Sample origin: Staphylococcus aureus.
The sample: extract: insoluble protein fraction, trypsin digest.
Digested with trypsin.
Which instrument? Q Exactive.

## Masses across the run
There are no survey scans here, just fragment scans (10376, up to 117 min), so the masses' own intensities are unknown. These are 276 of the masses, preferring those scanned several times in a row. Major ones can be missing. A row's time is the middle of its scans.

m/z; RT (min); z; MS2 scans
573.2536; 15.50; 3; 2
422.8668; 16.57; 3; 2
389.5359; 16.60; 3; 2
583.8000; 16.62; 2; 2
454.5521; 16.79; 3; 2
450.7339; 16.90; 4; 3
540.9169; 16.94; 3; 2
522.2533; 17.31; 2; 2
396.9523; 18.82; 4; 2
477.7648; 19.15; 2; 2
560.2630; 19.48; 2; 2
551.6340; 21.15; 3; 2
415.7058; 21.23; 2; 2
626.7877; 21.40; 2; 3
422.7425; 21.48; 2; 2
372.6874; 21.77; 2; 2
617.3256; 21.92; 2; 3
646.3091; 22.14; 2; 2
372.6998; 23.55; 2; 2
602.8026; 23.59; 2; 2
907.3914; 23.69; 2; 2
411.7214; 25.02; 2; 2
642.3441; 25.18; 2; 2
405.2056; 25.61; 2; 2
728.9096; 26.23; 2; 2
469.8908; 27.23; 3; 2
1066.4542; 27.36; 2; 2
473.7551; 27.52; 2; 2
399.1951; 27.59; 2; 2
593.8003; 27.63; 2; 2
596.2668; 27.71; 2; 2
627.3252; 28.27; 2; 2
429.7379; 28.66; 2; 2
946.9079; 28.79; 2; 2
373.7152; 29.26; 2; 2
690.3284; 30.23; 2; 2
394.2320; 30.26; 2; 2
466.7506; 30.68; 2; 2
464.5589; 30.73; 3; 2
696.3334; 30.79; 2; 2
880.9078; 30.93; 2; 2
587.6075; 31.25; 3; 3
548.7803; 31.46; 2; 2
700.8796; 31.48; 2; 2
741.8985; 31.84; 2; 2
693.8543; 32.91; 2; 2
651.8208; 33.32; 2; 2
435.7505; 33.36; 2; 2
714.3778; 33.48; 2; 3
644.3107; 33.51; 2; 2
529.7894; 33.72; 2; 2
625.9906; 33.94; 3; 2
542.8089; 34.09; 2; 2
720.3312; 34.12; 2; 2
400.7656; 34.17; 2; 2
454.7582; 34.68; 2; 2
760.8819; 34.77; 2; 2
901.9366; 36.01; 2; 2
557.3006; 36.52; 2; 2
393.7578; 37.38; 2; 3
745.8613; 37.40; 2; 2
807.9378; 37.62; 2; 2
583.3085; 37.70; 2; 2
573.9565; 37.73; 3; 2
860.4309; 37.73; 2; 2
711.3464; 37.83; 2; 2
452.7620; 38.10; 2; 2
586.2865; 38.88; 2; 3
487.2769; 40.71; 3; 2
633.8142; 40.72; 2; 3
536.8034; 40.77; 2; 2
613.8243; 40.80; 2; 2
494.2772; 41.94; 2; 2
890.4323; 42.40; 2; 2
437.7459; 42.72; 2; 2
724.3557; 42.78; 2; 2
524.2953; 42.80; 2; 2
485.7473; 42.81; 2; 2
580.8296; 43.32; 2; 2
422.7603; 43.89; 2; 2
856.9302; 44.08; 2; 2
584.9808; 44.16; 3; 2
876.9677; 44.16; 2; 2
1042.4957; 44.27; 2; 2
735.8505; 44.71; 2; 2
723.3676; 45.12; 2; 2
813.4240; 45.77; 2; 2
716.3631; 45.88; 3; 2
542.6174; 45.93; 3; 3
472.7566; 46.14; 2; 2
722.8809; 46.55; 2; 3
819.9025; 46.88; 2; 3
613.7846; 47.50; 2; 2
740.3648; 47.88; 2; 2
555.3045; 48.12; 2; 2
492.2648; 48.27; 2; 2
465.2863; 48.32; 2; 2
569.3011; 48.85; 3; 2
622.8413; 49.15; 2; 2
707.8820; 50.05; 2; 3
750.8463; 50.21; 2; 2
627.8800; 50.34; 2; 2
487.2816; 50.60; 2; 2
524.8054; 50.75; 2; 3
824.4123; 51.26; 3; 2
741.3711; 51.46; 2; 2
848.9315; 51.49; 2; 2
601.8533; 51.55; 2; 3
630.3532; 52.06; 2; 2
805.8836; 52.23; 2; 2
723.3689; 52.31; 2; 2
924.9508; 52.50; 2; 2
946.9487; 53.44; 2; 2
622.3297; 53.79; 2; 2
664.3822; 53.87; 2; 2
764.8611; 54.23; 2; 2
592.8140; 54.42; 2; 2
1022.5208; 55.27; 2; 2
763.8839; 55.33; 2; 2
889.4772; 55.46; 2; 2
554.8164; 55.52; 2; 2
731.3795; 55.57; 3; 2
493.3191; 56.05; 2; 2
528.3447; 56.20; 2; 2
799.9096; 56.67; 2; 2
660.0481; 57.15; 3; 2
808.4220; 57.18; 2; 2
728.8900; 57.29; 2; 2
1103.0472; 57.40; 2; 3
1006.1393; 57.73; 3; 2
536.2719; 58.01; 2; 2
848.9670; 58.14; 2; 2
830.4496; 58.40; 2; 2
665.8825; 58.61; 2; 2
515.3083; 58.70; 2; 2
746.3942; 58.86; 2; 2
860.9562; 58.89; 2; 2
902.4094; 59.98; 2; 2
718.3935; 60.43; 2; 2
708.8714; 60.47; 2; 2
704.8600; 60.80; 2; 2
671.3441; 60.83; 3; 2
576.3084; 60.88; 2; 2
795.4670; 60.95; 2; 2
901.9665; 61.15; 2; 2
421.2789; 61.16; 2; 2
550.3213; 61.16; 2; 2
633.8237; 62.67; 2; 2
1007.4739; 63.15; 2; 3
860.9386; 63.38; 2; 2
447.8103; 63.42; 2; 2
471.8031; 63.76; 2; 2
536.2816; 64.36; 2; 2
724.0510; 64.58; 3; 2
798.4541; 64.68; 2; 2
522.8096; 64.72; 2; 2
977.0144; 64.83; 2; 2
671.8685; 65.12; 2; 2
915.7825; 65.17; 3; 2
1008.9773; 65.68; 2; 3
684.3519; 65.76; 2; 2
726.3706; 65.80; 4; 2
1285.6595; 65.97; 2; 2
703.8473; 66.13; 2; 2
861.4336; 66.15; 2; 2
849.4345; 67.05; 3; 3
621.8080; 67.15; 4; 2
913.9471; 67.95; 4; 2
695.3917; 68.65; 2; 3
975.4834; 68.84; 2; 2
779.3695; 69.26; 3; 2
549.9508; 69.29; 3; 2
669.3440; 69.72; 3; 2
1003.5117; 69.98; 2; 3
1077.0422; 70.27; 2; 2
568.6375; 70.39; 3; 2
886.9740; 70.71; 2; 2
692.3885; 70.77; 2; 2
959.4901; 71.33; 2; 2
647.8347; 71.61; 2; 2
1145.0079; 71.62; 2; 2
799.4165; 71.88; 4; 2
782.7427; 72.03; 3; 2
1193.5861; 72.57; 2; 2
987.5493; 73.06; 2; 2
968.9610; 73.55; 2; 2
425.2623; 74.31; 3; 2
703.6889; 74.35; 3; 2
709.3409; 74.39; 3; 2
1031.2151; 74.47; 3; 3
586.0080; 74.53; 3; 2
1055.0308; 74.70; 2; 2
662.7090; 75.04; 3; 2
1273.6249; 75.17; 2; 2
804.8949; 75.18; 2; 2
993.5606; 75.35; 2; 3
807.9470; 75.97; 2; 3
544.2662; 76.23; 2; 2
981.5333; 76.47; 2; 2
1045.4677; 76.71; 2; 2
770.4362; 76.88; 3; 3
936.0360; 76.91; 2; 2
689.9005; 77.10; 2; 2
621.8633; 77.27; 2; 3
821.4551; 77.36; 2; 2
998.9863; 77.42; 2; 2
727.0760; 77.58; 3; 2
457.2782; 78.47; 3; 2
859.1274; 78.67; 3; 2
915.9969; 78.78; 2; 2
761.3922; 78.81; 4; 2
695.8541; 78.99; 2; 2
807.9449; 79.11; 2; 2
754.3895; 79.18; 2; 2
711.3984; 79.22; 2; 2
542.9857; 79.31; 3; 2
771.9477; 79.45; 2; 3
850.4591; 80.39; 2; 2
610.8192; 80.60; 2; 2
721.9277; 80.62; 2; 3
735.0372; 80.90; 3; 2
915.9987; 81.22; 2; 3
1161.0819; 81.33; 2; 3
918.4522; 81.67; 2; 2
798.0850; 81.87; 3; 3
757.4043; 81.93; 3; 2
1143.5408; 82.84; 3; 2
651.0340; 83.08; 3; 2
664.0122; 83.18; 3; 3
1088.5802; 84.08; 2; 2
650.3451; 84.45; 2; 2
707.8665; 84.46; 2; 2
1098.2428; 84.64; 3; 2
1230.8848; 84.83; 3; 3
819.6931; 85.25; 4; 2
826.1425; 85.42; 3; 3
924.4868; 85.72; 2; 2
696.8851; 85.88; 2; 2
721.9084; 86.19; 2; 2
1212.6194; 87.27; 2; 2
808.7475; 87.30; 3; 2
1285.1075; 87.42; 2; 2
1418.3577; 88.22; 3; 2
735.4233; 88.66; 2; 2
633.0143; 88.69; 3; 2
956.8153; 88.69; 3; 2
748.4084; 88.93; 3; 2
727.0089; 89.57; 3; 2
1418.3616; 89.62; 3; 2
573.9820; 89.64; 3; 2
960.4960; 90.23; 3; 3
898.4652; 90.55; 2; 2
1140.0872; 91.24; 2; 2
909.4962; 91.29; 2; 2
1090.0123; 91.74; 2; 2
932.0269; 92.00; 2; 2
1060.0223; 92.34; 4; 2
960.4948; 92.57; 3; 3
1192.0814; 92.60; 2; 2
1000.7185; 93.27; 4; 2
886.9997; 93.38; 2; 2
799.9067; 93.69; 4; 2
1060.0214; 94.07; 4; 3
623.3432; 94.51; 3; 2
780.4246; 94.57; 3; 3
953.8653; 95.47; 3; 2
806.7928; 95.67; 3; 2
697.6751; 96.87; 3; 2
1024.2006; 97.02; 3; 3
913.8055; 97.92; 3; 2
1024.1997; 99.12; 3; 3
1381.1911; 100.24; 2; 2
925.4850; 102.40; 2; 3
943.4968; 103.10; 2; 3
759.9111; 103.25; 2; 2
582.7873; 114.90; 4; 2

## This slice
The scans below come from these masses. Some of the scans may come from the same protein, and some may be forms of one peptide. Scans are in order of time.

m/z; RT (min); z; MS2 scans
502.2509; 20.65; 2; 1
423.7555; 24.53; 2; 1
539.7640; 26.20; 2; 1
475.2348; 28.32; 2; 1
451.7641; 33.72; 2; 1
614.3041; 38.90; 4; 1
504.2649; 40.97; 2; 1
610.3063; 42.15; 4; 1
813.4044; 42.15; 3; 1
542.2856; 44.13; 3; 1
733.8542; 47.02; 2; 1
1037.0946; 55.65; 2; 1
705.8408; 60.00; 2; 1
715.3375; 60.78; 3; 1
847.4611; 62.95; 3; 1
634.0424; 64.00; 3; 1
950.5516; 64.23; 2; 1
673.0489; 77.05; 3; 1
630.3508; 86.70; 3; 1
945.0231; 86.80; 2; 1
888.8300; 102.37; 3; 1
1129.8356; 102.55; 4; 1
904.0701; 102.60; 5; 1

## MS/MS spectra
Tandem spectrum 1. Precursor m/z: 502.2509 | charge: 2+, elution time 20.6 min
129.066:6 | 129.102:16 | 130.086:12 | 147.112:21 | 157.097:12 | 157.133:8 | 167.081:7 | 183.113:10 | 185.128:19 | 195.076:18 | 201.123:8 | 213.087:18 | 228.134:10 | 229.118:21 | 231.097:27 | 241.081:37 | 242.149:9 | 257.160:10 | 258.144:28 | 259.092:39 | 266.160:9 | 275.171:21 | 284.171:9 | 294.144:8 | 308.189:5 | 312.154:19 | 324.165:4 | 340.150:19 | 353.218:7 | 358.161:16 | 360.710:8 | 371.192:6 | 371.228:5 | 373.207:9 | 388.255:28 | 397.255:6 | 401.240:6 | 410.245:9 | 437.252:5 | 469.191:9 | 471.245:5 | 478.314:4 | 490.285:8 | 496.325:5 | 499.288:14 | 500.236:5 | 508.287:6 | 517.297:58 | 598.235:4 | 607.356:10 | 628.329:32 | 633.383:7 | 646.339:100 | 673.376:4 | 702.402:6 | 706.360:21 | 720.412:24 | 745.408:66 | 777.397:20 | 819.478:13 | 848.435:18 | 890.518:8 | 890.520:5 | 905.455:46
Annotation: y1+ (147.112) | y2+ (275.171) | y3+ (388.255) | y4+ (517.297) | y5+ (646.339) | y6+ (745.408) | y6++ (373.207) | b2+ (259.092) | b3+ (358.161) | y1-H2O+ (129.102) | y1-NH3+ (130.086) | y2-H2O+ (257.160) | y2-NH3+ (258.144) | y3-NH3+ (371.228) | y4-H2O+ (499.288) | y5-H2O+ (628.329) | b2-H2O+ (241.081) | b3-H2O+ (340.150) | b4-H2O+ (469.191) | b5-H2O+ (598.235) | a2+ (231.097) | EV-CO internal (201.123) | EV internal (229.118) | LQ internal (242.149) | ELQ internal (371.192) | VEEL internal (471.245) | EELQ internal (500.236)
Top candidate: EEVEELQK (0.99)

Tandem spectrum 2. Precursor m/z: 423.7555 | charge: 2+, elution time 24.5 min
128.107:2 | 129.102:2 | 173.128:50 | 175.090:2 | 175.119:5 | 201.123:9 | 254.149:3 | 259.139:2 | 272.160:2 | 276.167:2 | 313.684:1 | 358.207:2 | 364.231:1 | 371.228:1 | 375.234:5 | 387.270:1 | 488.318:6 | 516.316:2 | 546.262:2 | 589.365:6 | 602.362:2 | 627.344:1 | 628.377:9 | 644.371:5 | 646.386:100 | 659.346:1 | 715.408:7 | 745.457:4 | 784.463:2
Annotation: y1+ (175.119) | y2+ (276.167) | y3+ (375.234) | y4+ (488.318) | y5+ (589.365) | y6+ (646.386) | y7+ (745.457) | b2+ (201.123) | y2-NH3+ (259.139) | y3-NH3+ (358.207) | y6-H2O+ (628.377) | a2+ (173.128) | GTI-H2O internal (254.149) | GTI internal (272.160) | VGTI internal (371.228)
Top candidate: TVGTIVTR (0.99)

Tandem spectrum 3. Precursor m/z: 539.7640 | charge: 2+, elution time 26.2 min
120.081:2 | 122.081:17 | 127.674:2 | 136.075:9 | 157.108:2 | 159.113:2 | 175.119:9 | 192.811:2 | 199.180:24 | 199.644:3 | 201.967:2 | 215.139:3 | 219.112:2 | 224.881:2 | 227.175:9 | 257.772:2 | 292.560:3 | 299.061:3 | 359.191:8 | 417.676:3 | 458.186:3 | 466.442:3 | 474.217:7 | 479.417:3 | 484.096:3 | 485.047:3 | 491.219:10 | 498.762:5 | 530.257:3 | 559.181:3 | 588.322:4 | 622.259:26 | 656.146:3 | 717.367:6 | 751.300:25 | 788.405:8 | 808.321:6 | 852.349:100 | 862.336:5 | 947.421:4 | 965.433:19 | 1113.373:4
Annotation: y1+ (175.119) | y4+ (491.219) | y5+ (622.259) | y6+ (751.300) | y7+ (852.349) | y8+ (965.433) | b2+ (227.175) | y1-H2O+ (157.108) | y7-H2O++ (417.676) | y8-H2O+ (947.421) | y8-H2O++ (474.217) | a2+ (199.180) | LT internal (215.139)
Top candidate: ILTEMNSDR (0.99)

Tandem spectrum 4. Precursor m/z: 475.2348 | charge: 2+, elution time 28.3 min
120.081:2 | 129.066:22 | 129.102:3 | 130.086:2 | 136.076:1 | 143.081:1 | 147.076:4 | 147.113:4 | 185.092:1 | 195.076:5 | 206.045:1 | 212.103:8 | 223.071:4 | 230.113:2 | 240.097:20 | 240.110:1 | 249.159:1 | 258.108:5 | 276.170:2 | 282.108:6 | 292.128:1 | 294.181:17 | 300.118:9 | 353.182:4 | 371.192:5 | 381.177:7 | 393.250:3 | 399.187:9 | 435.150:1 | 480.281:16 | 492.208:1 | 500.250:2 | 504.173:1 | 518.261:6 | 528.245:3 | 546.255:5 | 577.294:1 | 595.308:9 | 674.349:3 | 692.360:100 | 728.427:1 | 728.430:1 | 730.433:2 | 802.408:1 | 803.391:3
Annotation: y1+ (147.113) | y2+ (294.181) | y3+ (393.250) | y4+ (480.281) | y5+ (595.308) | y6+ (692.360) | b2+ (258.108) | y1-H2O+ (129.102) | y1-NH3+ (130.086) | y2-H2O+ (276.170) | y5-H2O+ (577.294) | y6-H2O+ (674.349) | y7-H2O+ (802.408) | y7-NH3+ (803.391) | b2-H2O+ (240.097) | a2+ (230.113) | PDS-H2O internal (282.108) | PDS internal (300.118) | PDSV internal (399.187) | PDSVF internal (546.255) | immonium F (120.081)
Top candidate: EQPDSVFK (0.99)

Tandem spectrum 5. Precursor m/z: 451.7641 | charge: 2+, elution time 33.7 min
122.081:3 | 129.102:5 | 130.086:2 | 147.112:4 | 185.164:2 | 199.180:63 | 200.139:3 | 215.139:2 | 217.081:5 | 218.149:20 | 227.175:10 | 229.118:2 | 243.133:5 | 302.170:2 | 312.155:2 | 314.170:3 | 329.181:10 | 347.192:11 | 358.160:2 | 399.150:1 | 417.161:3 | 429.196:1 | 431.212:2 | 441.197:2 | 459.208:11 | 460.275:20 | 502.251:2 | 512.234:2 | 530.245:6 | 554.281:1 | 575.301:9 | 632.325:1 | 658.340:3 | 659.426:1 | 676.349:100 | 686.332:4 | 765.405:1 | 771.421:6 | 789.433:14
Annotation: y1+ (147.112) | y2+ (218.149) | y3+ (347.192) | y4+ (460.275) | y5+ (575.301) | y6+ (676.349) | y7+ (789.433) | b2+ (227.175) | y1-H2O+ (129.102) | y1-NH3+ (130.086) | y2-H2O+ (200.139) | y3-H2O+ (329.181) | y6-H2O+ (658.340) | y7-H2O+ (771.421) | a2+ (199.180) | IT internal (215.139) | TD internal (217.081) | DI internal (229.118) | IE internal (243.133) | IEA internal (314.170) | DIE internal (358.160) | DIEA internal (429.196) | TDIE internal (459.208)
Top candidate: LITDIEAK (0.99)

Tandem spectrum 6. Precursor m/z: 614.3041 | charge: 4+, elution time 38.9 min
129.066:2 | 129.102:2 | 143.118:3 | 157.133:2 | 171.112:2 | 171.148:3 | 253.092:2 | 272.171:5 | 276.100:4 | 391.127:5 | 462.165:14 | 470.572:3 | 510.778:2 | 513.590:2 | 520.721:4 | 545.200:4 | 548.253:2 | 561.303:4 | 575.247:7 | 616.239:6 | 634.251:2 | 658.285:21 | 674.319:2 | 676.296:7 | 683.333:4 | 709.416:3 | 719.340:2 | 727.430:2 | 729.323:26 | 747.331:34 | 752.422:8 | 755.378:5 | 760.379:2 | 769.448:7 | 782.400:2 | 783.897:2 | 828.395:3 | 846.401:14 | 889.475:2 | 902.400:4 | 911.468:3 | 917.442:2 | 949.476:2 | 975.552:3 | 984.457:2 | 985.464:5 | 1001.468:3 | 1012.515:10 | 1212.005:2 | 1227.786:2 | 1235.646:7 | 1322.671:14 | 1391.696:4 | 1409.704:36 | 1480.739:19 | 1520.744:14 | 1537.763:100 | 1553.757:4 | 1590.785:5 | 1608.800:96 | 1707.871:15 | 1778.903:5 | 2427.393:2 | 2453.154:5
Annotation: y2+ (272.171) | y6+ (769.448) | y8++ (510.778) | y9++ (561.303) | y10+ (1235.646) | y11+ (1322.671) | y12+ (1409.704) | y12+++ (470.572) | y13+ (1480.739) | y14+ (1537.763) | y15+ (1608.800) | y16+ (1707.871) | y17+ (1778.903) | b2+ (276.100) | b3+ (391.127) | b4+ (462.165) | b5+ (575.247) | b6+ (676.296) | b7+ (747.331) | b8+ (846.401) | b9+ (917.442) | y6-NH3+ (752.422) | y7-NH3+ (889.475) | y12-H2O+ (1391.696) | y14-NH3+ (1520.744) | y14-H2O++ (760.379) | y15-H2O+ (1590.785) | b6-H2O+ (658.285) | b7-CH4SO+ (683.333) | b7-H2O+ (729.323) | b8-CH4SO+ (782.400) | b8-H2O+ (828.395) | a7+ (719.340) | AG internal (129.066) | AV-CO internal (143.118) | AV internal (171.112)
Top candidate: M(+15.99)QDAITAVAGASSNTNHPMLRPR (0.99)

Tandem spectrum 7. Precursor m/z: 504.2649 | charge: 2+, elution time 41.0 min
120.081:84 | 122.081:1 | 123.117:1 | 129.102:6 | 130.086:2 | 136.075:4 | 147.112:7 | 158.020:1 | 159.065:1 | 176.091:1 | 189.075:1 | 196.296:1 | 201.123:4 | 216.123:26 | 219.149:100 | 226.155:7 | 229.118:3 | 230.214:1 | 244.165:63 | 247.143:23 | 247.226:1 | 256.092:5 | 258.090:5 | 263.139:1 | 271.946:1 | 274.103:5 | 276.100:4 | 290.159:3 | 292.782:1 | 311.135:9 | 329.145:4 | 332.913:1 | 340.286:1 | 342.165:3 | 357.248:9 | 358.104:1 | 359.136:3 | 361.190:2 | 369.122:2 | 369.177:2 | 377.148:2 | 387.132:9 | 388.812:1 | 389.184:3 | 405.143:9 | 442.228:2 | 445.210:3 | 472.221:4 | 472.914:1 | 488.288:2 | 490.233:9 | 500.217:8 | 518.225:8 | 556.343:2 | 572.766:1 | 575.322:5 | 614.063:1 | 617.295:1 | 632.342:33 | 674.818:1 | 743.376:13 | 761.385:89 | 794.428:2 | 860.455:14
Annotation: y1+ (147.112) | y2+ (244.165) | y3+ (357.248) | y4+ (488.288) | y5+ (575.322) | y6+ (632.342) | y7+ (761.385) | y8+ (860.455) | b2+ (247.143) | y1-H2O+ (129.102) | y1-NH3+ (130.086) | y2-H2O+ (226.155) | y7-H2O+ (743.376) | a2+ (219.149) | VE-CO internal (201.123) | VE internal (229.118) | EGS-H2O internal (256.092) | GSM-H2O internal (258.090) | EGS internal (274.103) | GSM internal (276.100) | GSML internal (389.184) | EGSM internal (405.143) | immonium F (120.081)
Top candidate: FVEGSMLPK (0.99)

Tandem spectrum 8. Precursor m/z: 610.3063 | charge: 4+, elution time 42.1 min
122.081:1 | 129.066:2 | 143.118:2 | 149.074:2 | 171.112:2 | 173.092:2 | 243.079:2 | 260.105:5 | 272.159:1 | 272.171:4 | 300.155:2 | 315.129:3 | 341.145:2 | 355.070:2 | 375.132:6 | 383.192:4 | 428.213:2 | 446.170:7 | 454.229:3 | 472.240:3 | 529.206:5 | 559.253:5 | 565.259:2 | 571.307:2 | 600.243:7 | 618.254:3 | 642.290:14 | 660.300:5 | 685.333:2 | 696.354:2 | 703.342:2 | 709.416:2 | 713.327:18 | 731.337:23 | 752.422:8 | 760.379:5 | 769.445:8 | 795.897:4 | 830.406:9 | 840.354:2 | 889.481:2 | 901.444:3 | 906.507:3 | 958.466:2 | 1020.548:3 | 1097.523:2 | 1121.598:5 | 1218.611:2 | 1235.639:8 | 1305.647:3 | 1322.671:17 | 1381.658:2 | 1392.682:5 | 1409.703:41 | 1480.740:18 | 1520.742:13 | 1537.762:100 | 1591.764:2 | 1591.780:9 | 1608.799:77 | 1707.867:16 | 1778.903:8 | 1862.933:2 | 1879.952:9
Compared with scan 6, the neutral mass is about 15.99 Da lighter. The peaks in common include scan 6's y10+, y11+, y12+, y13+, y14+, y15+, y16+ and y17+. Moved by the same mass: scan 6's b2+ to 260.105, b3+ to 375.132, b4+ to 446.170, b5+ to 559.253, b6+ to 660.300.
Annotation: y2+ (272.171) | y6+ (769.445) | y7+ (906.507) | y8+ (1020.548) | y9+ (1121.598) | y10+ (1235.639) | y11+ (1322.671) | y12+ (1409.703) | y13+ (1480.740) | y14+ (1537.762) | y15+ (1608.799) | y16+ (1707.867) | y17+ (1778.903) | y18+ (1879.952) | b2+ (260.105) | b3+ (375.132) | b4+ (446.170) | b5+ (559.253) | b6+ (660.300) | b7+ (731.337) | b8+ (830.406) | b9+ (901.444) | b10+ (958.466) | y6-NH3+ (752.422) | y7-NH3+ (889.481) | y10-NH3+ (1218.611) | y11-NH3+ (1305.647) | y12-NH3+ (1392.682) | y12-H2O++ (696.354) | y14-NH3+ (1520.742) | y14-H2O++ (760.379) | y15-NH3+ (1591.780) | y15-H2O++ (795.897) | y18-NH3+ (1862.933) | b2-NH3+ (243.079) | b6-H2O+ (642.290) | b7-H2O+ (713.327) | a7+ (703.342) | AG internal (129.066) | AV-CO internal (143.118) | AV internal (171.112) | TA internal (173.092) | TAV internal (272.159) | DAI internal (300.155) | QDA internal (315.129) | QDAI internal (428.213)
Top candidate: MQDAITAVAGASSNTNHPMLRPR (0.99)

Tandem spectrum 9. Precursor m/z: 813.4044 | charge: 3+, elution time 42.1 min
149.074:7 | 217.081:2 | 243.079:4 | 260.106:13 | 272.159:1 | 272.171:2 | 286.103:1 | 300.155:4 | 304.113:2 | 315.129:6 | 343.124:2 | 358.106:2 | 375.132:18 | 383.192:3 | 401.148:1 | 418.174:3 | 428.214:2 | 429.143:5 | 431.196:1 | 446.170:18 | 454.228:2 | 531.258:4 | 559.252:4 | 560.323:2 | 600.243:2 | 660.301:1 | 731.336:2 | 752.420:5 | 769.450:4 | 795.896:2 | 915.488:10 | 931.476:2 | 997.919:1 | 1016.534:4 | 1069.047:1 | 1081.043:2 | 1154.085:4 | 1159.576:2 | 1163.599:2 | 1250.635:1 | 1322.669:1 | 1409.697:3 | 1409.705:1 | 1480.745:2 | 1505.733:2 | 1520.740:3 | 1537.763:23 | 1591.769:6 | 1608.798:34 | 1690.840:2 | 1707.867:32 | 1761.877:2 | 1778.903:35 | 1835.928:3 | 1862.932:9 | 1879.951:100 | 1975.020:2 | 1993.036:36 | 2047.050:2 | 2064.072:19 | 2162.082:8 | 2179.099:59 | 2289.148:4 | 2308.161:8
The same neutral mass as scan 8, at another charge and at about the same time. Recurring here: that scan's y11+, y12+, y13+, y14+, y15+, y16+, y17+ and y18+.
Annotation: y2+ (272.171) | y6+ (769.450) | y11+ (1322.669) | y12+ (1409.705) | y13+ (1480.745) | y14+ (1537.763) | y15+ (1608.798) | y16+ (1707.867) | y17+ (1778.903) | y18+ (1879.951) | y19+ (1993.036) | y20+ (2064.072) | y21+ (2179.099) | y22++ (1154.085) | b2+ (260.106) | b3+ (375.132) | b4+ (446.170) | b5+ (559.252) | b6+ (660.301) | b7+ (731.336) | y6-NH3+ (752.420) | y14-NH3+ (1520.740) | y15-NH3+ (1591.769) | y15-H2O++ (795.896) | y16-NH3+ (1690.840) | y17-NH3+ (1761.877) | y18-NH3+ (1862.932) | y18-H2O++ (931.476) | y19-H2O+ (1975.020) | y20-NH3+ (2047.050) | y21-NH3+ (2162.082) | y21-H2O++ (1081.043) | y22-H2O+ (2289.148) | b2-NH3+ (243.079) | b3-NH3+ (358.106) | b4-NH3+ (429.143) | a4+ (418.174) | a5+ (531.258) | TAV internal (272.159) | DAI internal (300.155) | QDA internal (315.129) | QDAI internal (428.214)
Top candidate: MQDAITAVAGASSNTNHPMLRPR (0.99)

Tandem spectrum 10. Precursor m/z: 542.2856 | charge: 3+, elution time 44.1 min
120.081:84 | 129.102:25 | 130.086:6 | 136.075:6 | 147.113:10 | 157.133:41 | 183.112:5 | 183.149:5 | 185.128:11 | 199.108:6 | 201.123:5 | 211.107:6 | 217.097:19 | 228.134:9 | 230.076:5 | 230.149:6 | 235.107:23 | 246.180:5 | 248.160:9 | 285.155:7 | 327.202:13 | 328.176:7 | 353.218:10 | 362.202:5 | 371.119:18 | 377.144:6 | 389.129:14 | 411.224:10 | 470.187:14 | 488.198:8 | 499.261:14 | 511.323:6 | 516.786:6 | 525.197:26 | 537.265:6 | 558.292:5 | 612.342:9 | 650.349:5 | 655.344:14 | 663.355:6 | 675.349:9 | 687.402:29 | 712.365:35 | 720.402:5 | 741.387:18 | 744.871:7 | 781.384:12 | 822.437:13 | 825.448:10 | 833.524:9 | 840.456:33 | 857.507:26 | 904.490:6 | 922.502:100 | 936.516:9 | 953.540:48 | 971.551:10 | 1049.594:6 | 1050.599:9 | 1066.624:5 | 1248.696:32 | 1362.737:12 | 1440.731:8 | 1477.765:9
Annotation: y1+ (147.113) | y2+ (248.160) | y3+ (411.224) | y4+ (558.292) | y5+ (655.344) | y5++ (328.176) | y6+ (712.365) | y7+ (825.448) | y8+ (922.502) | y9+ (1050.599) | y11+ (1248.696) | y12+ (1362.737) | y13+ (1477.765) | b3+ (377.144) | y1-H2O+ (129.102) | y1-NH3+ (130.086) | y2-H2O+ (230.149) | y8-H2O+ (904.490) | a2+ (235.107) | PT internal (199.108) | DN internal (230.076) | PTK internal (327.202) | PIGPFY internal (675.349) | immonium F (120.081) | immonium Y (136.075)
Top candidate: FDNPTKPIGPFYTK (0.99)

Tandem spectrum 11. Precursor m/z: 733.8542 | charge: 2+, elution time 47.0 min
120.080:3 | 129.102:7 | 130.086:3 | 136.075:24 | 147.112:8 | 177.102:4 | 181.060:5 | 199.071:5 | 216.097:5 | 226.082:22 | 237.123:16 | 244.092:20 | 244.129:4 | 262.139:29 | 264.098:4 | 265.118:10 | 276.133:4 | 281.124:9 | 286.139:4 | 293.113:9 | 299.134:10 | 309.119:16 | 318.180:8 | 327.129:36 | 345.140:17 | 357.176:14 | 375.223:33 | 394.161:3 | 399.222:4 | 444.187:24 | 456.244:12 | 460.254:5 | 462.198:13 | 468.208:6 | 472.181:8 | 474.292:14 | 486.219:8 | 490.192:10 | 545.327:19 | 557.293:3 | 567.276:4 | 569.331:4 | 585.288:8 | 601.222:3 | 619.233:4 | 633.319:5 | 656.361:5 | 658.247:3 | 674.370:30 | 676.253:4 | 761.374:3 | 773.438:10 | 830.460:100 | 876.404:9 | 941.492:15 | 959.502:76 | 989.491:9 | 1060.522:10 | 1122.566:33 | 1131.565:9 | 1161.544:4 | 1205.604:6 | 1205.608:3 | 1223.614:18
Annotation: y1+ (147.112) | y2+ (262.139) | y3+ (375.223) | y4+ (474.292) | y5+ (545.327) | y6+ (674.370) | y7+ (773.438) | y8+ (830.460) | y9+ (959.502) | y10+ (1122.566) | y11+ (1223.614) | b2+ (244.092) | b3+ (345.140) | y1-H2O+ (129.102) | y1-NH3+ (130.086) | y2-H2O+ (244.129) | y6-H2O+ (656.361) | y9-H2O+ (941.492) | y11-H2O+ (1205.604) | b2-H2O+ (226.082) | b3-H2O+ (327.129) | b4-H2O+ (490.192) | b5-H2O+ (619.233) | b6-H2O+ (676.253) | a2+ (216.097) | TY-CO internal (237.123) | TY internal (265.118) | EGV internal (286.139) | YE internal (293.113) | GVEA internal (357.176) | TYE internal (394.161) | VEAV internal (399.222) | immonium Y (136.075)
Top candidate: ENTYEGVEAVIDK (0.99)

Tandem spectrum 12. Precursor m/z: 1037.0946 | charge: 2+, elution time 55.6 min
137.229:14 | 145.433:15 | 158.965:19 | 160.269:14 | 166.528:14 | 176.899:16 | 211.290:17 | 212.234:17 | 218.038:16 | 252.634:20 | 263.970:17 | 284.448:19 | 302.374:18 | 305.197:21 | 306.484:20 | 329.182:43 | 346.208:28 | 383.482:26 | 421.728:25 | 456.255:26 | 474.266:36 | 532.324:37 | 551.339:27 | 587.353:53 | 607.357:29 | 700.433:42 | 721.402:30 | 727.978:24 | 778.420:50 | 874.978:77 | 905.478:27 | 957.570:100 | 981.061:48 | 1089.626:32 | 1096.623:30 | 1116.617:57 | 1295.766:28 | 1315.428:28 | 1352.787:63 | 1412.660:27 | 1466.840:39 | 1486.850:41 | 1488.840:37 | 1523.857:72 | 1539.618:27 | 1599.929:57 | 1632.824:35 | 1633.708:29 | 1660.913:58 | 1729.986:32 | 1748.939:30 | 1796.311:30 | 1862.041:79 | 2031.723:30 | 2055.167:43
Annotation: y3+ (346.208) | y4+ (474.266) | y5+ (587.353) | y6+ (700.433) | y9+ (957.570) | y12+ (1295.766) | y13+ (1352.787) | y14+ (1466.840) | y15+ (1523.857) | y16+ (1660.913) | b6+ (607.357) | b7+ (721.402) | b8+ (778.420) | b11+ (1116.617) | b15+ (1486.850) | b16+ (1599.929) | y3-NH3+ (329.182) | y4-H2O+ (456.255) | b5-H2O+ (532.324)
Top candidate: IVISHGNGPQIGSLLIQQAK (0.99)

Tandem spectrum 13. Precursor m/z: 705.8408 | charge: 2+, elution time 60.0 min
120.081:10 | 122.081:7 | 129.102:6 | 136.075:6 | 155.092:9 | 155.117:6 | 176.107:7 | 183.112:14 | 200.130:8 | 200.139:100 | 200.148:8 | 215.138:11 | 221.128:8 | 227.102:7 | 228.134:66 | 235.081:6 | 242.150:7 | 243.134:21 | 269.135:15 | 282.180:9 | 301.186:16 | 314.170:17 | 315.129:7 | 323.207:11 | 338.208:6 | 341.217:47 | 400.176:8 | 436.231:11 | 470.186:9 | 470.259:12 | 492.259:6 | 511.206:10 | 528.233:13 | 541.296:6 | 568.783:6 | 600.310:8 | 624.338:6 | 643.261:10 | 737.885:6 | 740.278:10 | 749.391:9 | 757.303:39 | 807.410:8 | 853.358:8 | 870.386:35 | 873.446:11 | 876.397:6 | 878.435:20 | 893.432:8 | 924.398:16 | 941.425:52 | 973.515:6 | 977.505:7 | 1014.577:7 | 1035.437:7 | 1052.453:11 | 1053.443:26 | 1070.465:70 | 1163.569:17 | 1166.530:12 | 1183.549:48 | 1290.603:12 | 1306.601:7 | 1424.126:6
Annotation: y3+ (436.231) | y9+ (1183.549) | b2+ (228.134) | y9-NH3+ (1166.530) | a2+ (200.139) | immonium F (120.081)
Top candidate: VQEQFVEDFNR (0.50); else something unlisted (0.50)

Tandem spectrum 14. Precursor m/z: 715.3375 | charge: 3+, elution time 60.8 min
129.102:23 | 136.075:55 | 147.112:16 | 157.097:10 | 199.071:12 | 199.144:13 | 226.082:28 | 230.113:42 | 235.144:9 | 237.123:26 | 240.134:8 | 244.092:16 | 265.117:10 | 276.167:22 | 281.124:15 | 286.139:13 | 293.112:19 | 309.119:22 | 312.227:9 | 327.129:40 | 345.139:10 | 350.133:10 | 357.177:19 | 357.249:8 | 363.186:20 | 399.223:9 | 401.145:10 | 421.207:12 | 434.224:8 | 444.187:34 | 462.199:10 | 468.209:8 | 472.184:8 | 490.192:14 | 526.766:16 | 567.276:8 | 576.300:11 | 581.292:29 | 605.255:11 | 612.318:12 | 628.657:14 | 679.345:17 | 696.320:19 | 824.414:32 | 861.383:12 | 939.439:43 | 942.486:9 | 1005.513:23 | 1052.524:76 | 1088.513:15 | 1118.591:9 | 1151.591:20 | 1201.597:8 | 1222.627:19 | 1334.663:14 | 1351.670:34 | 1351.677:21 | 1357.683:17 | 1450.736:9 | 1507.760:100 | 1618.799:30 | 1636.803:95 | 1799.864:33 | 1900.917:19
Against scan 11, this peptide measures about 677.30 Da heavier. Recurring here: that scan's b2+, b3+ and y1+. Moved by the same mass: that scan's y2+ to 939.439 (y8+ here), y3+ to 1052.524 (y9+ here), y4+ to 1151.591 (y10+ here), y5+ to 1222.627 (y11+ here), y6+ to 1351.677 (y12+ here).
Annotation: y1+ (147.112) | y3+ (363.186) | y4+ (434.224) | y5+ (581.292) | y6+ (696.320) | y7+ (824.414) | y8+ (939.439) | y9+ (1052.524) | y9++ (526.766) | y10+ (1151.591) | y10++ (576.300) | y11+ (1222.627) | y12+ (1351.677) | y13+ (1450.736) | y14+ (1507.760) | y15+ (1636.803) | y16+ (1799.864) | y17+ (1900.917) | b2+ (244.092) | b3+ (345.139) | y1-H2O+ (129.102) | y15-H2O+ (1618.799) | b2-H2O+ (226.082) | b3-H2O+ (327.129) | b4-H2O+ (490.192) | GV internal (157.097) | TY-CO internal (237.123) | TY internal (265.117) | EGV internal (286.139) | YE internal (293.112) | YEG internal (350.133) | GVEA internal (357.177) | VEAV internal (399.223) | immonium Y (136.075)
Top candidate: ENTYEGVEAVIDKDFASEK (0.99)

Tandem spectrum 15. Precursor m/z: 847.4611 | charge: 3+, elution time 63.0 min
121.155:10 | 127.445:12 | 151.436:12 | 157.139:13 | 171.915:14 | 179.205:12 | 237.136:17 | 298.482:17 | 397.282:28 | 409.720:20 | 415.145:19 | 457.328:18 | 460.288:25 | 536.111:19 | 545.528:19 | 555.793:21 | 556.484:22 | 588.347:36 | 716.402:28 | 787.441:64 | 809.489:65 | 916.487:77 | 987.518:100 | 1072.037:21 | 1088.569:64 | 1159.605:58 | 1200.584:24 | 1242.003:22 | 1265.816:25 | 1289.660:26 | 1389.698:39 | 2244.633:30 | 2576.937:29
Annotation: y4+ (460.288) | y5+ (588.347) | y6+ (716.402) | y7+ (787.441) | y8+ (916.487) | y9+ (987.518) | y10+ (1088.569) | y11+ (1159.605) | y13+ (1389.698) | b4+ (397.282) | b9+ (809.489)
Top candidate: IVIALGGNAIQTTEATAEAQQTAIR (0.90)

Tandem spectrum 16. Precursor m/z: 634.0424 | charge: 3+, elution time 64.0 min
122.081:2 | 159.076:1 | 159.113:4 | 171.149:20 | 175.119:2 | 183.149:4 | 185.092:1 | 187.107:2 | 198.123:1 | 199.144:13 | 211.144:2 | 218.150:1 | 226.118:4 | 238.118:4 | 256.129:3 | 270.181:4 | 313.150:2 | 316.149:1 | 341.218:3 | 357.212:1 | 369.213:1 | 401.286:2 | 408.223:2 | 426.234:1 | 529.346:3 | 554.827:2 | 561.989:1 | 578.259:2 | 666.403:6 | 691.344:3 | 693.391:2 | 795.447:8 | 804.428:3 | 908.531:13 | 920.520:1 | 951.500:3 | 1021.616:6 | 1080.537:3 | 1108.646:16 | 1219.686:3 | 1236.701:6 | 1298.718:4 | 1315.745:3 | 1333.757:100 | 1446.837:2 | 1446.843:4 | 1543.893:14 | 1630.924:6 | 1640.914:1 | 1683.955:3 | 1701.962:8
Annotation: y1+ (175.119) | y3+ (401.286) | y4+ (529.346) | y5+ (666.403) | y6+ (795.447) | y7+ (908.531) | y8+ (1021.616) | y9+ (1108.646) | y9++ (554.827) | y10+ (1236.701) | y11+ (1333.757) | y12+ (1446.843) | y13+ (1543.893) | y14+ (1630.924) | y15+ (1701.962) | b2+ (199.144) | b3+ (270.181) | b4+ (357.212) | y10-NH3+ (1219.686) | y11-H2O+ (1315.745) | y15-H2O+ (1683.955) | a2+ (171.149) | AS internal (159.076) | PL-CO internal (183.149) | SP internal (185.092) | PQ-CO internal (198.123) | PL internal (211.144) | PQ internal (226.118) | ASP-H2O internal (238.118) | ASP internal (256.129) | PQS internal (313.150) | ASPL internal (369.213) | LPQS internal (426.234)
Top candidate: VVASPLPQSILEHQLIR (0.90)

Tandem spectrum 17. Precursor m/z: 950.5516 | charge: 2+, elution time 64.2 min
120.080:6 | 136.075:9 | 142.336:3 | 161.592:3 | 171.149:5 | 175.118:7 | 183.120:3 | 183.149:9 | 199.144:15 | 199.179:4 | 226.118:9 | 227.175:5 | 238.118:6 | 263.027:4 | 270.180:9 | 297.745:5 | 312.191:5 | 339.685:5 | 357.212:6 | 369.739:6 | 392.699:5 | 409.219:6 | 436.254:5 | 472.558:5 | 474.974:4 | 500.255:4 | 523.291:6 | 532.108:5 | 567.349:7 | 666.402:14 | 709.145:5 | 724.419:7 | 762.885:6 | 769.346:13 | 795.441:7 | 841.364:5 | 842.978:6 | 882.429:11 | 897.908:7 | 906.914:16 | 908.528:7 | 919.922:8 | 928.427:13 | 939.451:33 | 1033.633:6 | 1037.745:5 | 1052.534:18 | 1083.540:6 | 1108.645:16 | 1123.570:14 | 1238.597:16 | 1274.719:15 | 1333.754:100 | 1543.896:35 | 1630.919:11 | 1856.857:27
The same neutral mass as scan 16, at another charge and at about the same time. The peaks in common include that scan's y1+, y5+, y6+, y7+, y9+, y11+, y13+ and y14+.
Annotation: y1+ (175.118) | y5+ (666.402) | y6+ (795.441) | y7+ (908.528) | y9+ (1108.645) | y11+ (1333.754) | y13+ (1543.896) | y14+ (1630.919) | b2+ (199.144) | b3+ (270.180) | b4+ (357.212) | b6+ (567.349) | y15-NH3++ (842.978) | b5-H2O+ (436.254) | a2+ (171.149) | IL-CO internal (199.179) | PQ internal (226.118) | IL internal (227.175)
Top candidate: VVASPLPQSILEHQLIR (0.99)

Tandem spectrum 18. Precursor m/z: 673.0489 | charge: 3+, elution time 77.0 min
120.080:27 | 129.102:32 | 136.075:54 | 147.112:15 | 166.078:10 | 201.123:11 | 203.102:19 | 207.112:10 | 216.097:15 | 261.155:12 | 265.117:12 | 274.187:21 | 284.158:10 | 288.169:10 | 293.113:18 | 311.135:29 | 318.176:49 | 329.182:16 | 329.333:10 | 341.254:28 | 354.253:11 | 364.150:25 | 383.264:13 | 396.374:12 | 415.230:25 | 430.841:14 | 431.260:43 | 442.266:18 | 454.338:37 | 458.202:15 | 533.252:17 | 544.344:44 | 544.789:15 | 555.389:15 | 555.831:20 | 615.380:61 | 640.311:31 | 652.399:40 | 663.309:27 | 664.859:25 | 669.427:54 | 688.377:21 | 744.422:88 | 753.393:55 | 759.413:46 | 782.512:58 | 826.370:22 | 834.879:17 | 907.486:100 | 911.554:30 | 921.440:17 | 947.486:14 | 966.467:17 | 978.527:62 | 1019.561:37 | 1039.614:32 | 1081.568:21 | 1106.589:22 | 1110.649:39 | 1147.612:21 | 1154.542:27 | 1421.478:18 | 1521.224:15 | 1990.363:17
Annotation: y1+ (147.112) | y2+ (261.155) | y3+ (318.176) | y4+ (431.260) | y5+ (544.344) | y6+ (615.380) | y7+ (744.422) | y8+ (907.486) | y9+ (978.527) | y10+ (1106.589) | b3+ (341.254) | b4+ (454.338) | b5+ (555.389) | b6+ (669.427) | b7+ (782.512) | b8+ (911.554) | b9+ (1039.614) | b10+ (1110.649) | b10++ (555.831) | y1-H2O+ (129.102) | y10-H2O++ (544.789) | b6-NH3+ (652.399) | TN internal (216.097) | YE-CO internal (265.117) | YE internal (293.113) | ITN internal (329.182) | AYE internal (364.150) | IITN internal (442.266) | immonium Y (136.075)
Top candidate: KVIITNLEQAYEALIGNK (0.99)

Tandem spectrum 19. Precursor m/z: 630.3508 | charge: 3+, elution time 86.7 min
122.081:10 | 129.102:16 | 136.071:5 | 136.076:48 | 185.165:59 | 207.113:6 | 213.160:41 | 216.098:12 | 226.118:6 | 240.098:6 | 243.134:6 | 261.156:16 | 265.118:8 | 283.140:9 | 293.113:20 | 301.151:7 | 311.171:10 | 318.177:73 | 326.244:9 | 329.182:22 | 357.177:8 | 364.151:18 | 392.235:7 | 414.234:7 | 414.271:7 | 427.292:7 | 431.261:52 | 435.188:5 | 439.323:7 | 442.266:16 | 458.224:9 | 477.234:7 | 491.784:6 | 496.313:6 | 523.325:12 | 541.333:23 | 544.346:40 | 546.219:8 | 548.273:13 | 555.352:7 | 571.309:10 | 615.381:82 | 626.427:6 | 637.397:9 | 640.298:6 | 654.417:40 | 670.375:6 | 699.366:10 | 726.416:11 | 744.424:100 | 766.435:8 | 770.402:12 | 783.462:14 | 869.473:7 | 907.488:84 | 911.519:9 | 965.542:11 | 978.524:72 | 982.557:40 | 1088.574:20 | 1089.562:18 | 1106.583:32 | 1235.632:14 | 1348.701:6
Relative to scan 18, this peptide measures about 128.09 Da lighter. Recurring here: that scan's y3+, y4+, y5+, y6+, y7+, y8+, y9+ and y10+. Shifted by that mass: scan 18's b3+ to 213.160 (b2+ here), b4+ to 326.244 (b3+ here), b5+ to 427.292 (b4+ here), b6+ to 541.333 (b5+ here), b7+ to 654.417 (b6+ here).
Annotation: y2+ (261.156) | y3+ (318.177) | y4+ (431.261) | y5+ (544.346) | y6+ (615.381) | y7+ (744.424) | y8+ (907.488) | y9+ (978.524) | y10+ (1106.583) | y11+ (1235.632) | y12+ (1348.701) | b2+ (213.160) | b3+ (326.244) | b4+ (427.292) | b5+ (541.333) | b6+ (654.417) | b7+ (783.462) | b8+ (911.519) | b9+ (982.557) | y1-H2O+ (129.102) | y3-NH3+ (301.151) | y4-NH3+ (414.234) | y7-H2O+ (726.416) | y10-H2O+ (1088.574) | y10-NH3+ (1089.562) | b5-H2O+ (523.325) | b6-NH3+ (637.397) | b7-NH3+ (766.435) | a2+ (185.165) | a6+ (626.427) | TN internal (216.098) | LE internal (243.134) | YE-CO internal (265.118) | YE internal (293.113) | ITN-H2O internal (311.171) | ITN internal (329.182) | NLE internal (357.177) | AYE internal (364.151) | AYEA internal (435.188) | IITN internal (442.266) | TNLE internal (458.224) | YEAL internal (477.234) | immonium Y (136.076)
Top candidate: VIITNLEQAYEALIGNK (0.99)

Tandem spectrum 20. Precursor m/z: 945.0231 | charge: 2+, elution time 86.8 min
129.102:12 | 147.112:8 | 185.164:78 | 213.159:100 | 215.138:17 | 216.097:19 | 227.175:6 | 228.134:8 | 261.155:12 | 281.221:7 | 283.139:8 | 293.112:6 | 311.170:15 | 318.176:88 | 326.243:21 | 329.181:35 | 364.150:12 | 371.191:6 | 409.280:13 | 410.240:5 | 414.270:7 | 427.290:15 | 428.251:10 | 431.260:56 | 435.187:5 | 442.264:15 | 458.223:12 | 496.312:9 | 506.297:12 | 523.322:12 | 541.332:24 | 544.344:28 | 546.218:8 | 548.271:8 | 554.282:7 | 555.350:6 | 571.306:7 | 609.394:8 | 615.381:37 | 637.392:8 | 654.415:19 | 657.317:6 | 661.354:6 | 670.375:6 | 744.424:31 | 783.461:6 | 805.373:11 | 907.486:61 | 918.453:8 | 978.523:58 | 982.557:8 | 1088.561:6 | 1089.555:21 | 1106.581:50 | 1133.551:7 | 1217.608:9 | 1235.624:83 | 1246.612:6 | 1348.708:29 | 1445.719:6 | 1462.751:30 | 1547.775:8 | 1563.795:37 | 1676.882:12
Same neutral mass as scan 19, at another charge and at about the same time. Shared peaks include that scan's y5+, y6+, y7+, y8+, y9+, y10+, y11+ and y12+.
Annotation: y1+ (147.112) | y2+ (261.155) | y3+ (318.176) | y4+ (431.260) | y5+ (544.344) | y6+ (615.381) | y7+ (744.424) | y8+ (907.486) | y9+ (978.523) | y10+ (1106.581) | y11+ (1235.624) | y12+ (1348.708) | y13+ (1462.751) | y14+ (1563.795) | y15+ (1676.882) | b2+ (213.159) | b3+ (326.243) | b4+ (427.290) | b5+ (541.332) | b6+ (654.415) | b7+ (783.461) | b9+ (982.557) | y1-H2O+ (129.102) | y10-H2O+ (1088.561) | y10-NH3+ (1089.555) | y11-H2O+ (1217.608) | y13-NH3+ (1445.719) | b4-H2O+ (409.280) | b5-H2O+ (523.322) | b6-NH3+ (637.392) | a2+ (185.164) | IT internal (215.138) | TN internal (216.097) | II internal (227.175) | NL internal (228.134) | YE internal (293.112) | ITN-H2O internal (311.170) | ITN internal (329.181) | AYE internal (364.150) | LEQ internal (371.191) | AYEA internal (435.187) | IITN internal (442.264) | TNLE internal (458.223)
Top candidate: VIITNLEQAYEALIGNK (0.99)

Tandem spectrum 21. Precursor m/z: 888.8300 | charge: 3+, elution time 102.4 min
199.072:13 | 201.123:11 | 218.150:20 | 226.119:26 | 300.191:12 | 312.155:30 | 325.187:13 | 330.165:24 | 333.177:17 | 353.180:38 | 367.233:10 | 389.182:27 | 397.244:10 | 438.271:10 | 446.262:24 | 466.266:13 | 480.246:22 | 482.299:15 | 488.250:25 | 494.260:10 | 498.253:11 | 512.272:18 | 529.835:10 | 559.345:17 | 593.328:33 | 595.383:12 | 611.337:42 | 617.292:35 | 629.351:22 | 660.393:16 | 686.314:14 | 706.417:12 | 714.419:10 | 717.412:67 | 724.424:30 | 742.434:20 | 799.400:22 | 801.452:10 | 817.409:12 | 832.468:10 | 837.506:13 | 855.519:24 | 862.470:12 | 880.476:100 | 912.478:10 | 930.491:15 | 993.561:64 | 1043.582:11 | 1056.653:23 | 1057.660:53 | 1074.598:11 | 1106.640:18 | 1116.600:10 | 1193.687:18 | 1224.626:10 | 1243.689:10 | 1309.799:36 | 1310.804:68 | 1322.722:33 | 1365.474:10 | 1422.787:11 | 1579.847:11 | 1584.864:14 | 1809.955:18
Annotation: y2+ (218.150) | y3+ (333.177) | y4+ (446.262) | y5+ (559.345) | y6+ (660.393) | y7+ (717.412) | y8+ (880.476) | y9+ (993.561) | y10+ (1106.640) | y11+ (1193.687) | y12+ (1322.722) | y14+ (1584.864) | y16+ (1809.955) | b3+ (330.165) | b6+ (629.351) | b7+ (742.434) | b8+ (855.519) | b11+ (1243.689) | y2-NH3+ (201.123) | y8-H2O+ (862.470) | b2-H2O+ (199.072) | b3-H2O+ (312.155) | b5-H2O+ (512.272) | b6-H2O+ (611.337) | b7-H2O+ (724.424) | b8-H2O+ (837.506) | PQ internal (226.119) | LSV internal (300.191) | PQY internal (389.182) | PQYV internal (488.250) | PQYVE internal (617.292)
Top candidate: ESILSVILPQYVESLIYGTILDAK (0.99)

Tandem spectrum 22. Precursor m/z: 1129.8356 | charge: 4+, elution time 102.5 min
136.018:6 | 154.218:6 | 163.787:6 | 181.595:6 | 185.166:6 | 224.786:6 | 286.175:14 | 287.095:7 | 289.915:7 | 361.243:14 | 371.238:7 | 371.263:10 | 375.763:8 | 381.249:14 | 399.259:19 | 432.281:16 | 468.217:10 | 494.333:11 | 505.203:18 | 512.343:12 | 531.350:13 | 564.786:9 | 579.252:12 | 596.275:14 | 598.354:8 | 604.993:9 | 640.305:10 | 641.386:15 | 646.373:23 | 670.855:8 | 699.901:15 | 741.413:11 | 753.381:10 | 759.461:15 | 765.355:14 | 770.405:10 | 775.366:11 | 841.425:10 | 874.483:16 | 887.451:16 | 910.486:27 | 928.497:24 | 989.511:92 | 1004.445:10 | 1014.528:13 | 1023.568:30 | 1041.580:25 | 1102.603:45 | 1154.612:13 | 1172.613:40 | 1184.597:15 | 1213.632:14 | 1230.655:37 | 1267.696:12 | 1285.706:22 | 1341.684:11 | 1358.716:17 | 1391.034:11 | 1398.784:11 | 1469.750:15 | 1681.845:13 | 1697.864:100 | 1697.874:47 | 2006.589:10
Annotation: y3+ (361.243) | y4+ (432.281) | y5+ (531.350) | y6+ (646.373) | y7+ (759.461) | y8+ (874.483) | y9+ (989.511) | y10+ (1102.603) | y11+ (1230.655) | y12+ (1358.716) | y15+ (1697.874) | b3+ (286.175) | b4+ (399.259) | b5+ (512.343) | b6+ (641.386) | b9+ (928.497) | b10+ (1041.580) | b11+ (1172.613) | b12+ (1285.706) | b13+ (1398.784) | y11-NH3+ (1213.632) | y12-NH3+ (1341.684) | y12-H2O++ (670.855) | y13-NH3+ (1469.750) | b4-H2O+ (381.249) | b5-H2O+ (494.333) | b9-H2O+ (910.486) | b10-H2O+ (1023.568) | b11-H2O+ (1154.612) | b12-H2O+ (1267.696) | a4+ (371.263) | PNQQ internal (468.217) | NFNE internal (505.203) | PNQQQ internal (596.275)
Top candidate: LATLIEADTLMILTNVENVFINFNEPNQQQIDDIDVATLK (0.99)

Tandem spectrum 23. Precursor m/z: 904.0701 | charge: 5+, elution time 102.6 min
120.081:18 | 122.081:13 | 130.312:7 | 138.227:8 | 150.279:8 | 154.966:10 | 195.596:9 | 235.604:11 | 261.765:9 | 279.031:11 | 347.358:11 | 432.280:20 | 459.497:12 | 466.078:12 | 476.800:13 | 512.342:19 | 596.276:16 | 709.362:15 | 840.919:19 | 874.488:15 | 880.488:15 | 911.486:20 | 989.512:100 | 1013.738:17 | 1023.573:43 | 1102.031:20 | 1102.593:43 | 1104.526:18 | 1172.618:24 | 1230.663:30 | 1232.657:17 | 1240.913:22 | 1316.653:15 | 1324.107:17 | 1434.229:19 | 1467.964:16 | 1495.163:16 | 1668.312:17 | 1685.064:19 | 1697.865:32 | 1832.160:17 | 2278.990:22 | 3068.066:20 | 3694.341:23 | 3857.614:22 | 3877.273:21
The same neutral mass as scan 22, at another charge and at about the same time. Recurring here: that scan's b5+, b11+, y4+, y8+, y9+, y10+, y11+ and y15+.
Annotation: y4+ (432.280) | y8+ (874.488) | y9+ (989.512) | y10+ (1102.593) | y11+ (1230.663) | y15+ (1697.865) | b5+ (512.342) | b11+ (1172.618) | y15-NH3++ (840.919) | b10-H2O+ (1023.573) | PNQQQ internal (596.276) | PNQQQI internal (709.362) | immonium F (120.081)
Top candidate: LATLIEADTLMILTNVENVFINFNEPNQQQIDDIDVATLK (0.60); else something unlisted (0.40)

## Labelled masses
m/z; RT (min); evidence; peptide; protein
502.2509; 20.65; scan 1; EEVEELQK; arcC2
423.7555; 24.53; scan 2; TVGTIVTR; arcC2
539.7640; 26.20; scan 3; ILTEMNSDR; arcC2
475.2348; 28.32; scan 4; EQPDSVFK; arcC2
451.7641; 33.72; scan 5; LITDIEAK; atpG
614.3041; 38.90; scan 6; M(+15.99)QDAITAVAGASSNTNHPMLRPR; atpG
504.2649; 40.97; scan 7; FVEGSMLPK; a variant or close relative of arcC2
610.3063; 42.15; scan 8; MQDAITAVAGASSNTNHPMLRPR; atpG
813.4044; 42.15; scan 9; MQDAITAVAGASSNTNHPMLRPR; atpG
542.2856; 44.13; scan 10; FDNPTKPIGPFYTK; arcC2 (or a close relative)
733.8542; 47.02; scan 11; ENTYEGVEAVIDK; arcC2
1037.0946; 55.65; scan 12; IVISHGNGPQIGSLLIQQAK; arcC2
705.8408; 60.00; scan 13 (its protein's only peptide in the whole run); VQEQFVEDFNR (uncertain); queH, if the peptide is right (rests on one peptide)
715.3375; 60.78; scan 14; ENTYEGVEAVIDKDFASEK; arcC2
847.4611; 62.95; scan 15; IVIALGGNAIQTTEATAEAQQTAIR; a variant or close relative of arcC2
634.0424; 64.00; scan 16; VVASPLPQSILEHQLIR; arcC2
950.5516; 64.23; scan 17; VVASPLPQSILEHQLIR; arcC2
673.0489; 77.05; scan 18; KVIITNLEQAYEALIGNK; arcC2
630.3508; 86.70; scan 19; VIITNLEQAYEALIGNK; arcC2
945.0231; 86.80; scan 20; VIITNLEQAYEALIGNK; arcC2
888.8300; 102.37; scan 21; ESILSVILPQYVESLIYGTILDAK; atpG
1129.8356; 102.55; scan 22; LATLIEADTLMILTNVENVFINFNEPNQQQIDDIDVATLK; arcC2
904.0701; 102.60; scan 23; LATLIEADTLMILTNVENVFINFNEPNQQQIDDIDVATLK (uncertain); arcC2, if the peptide is right

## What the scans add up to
- Scans 1, 2, 3, 4, 7, 10, 11, 12, 14, 15, 16, 17, 18, 19, 20 and 22: 14 peptides of Carbamate kinase 2 (arcC2, P63555) or of its close relatives. Scan 23 may belong here too.
- Scans 5, 6, 8, 9 and 21: 3 peptides of ATP synthase gamma chain (atpG, Q99SF4). These scans cover residues 49-71, 99-106 and 213-236 of its 288 residues.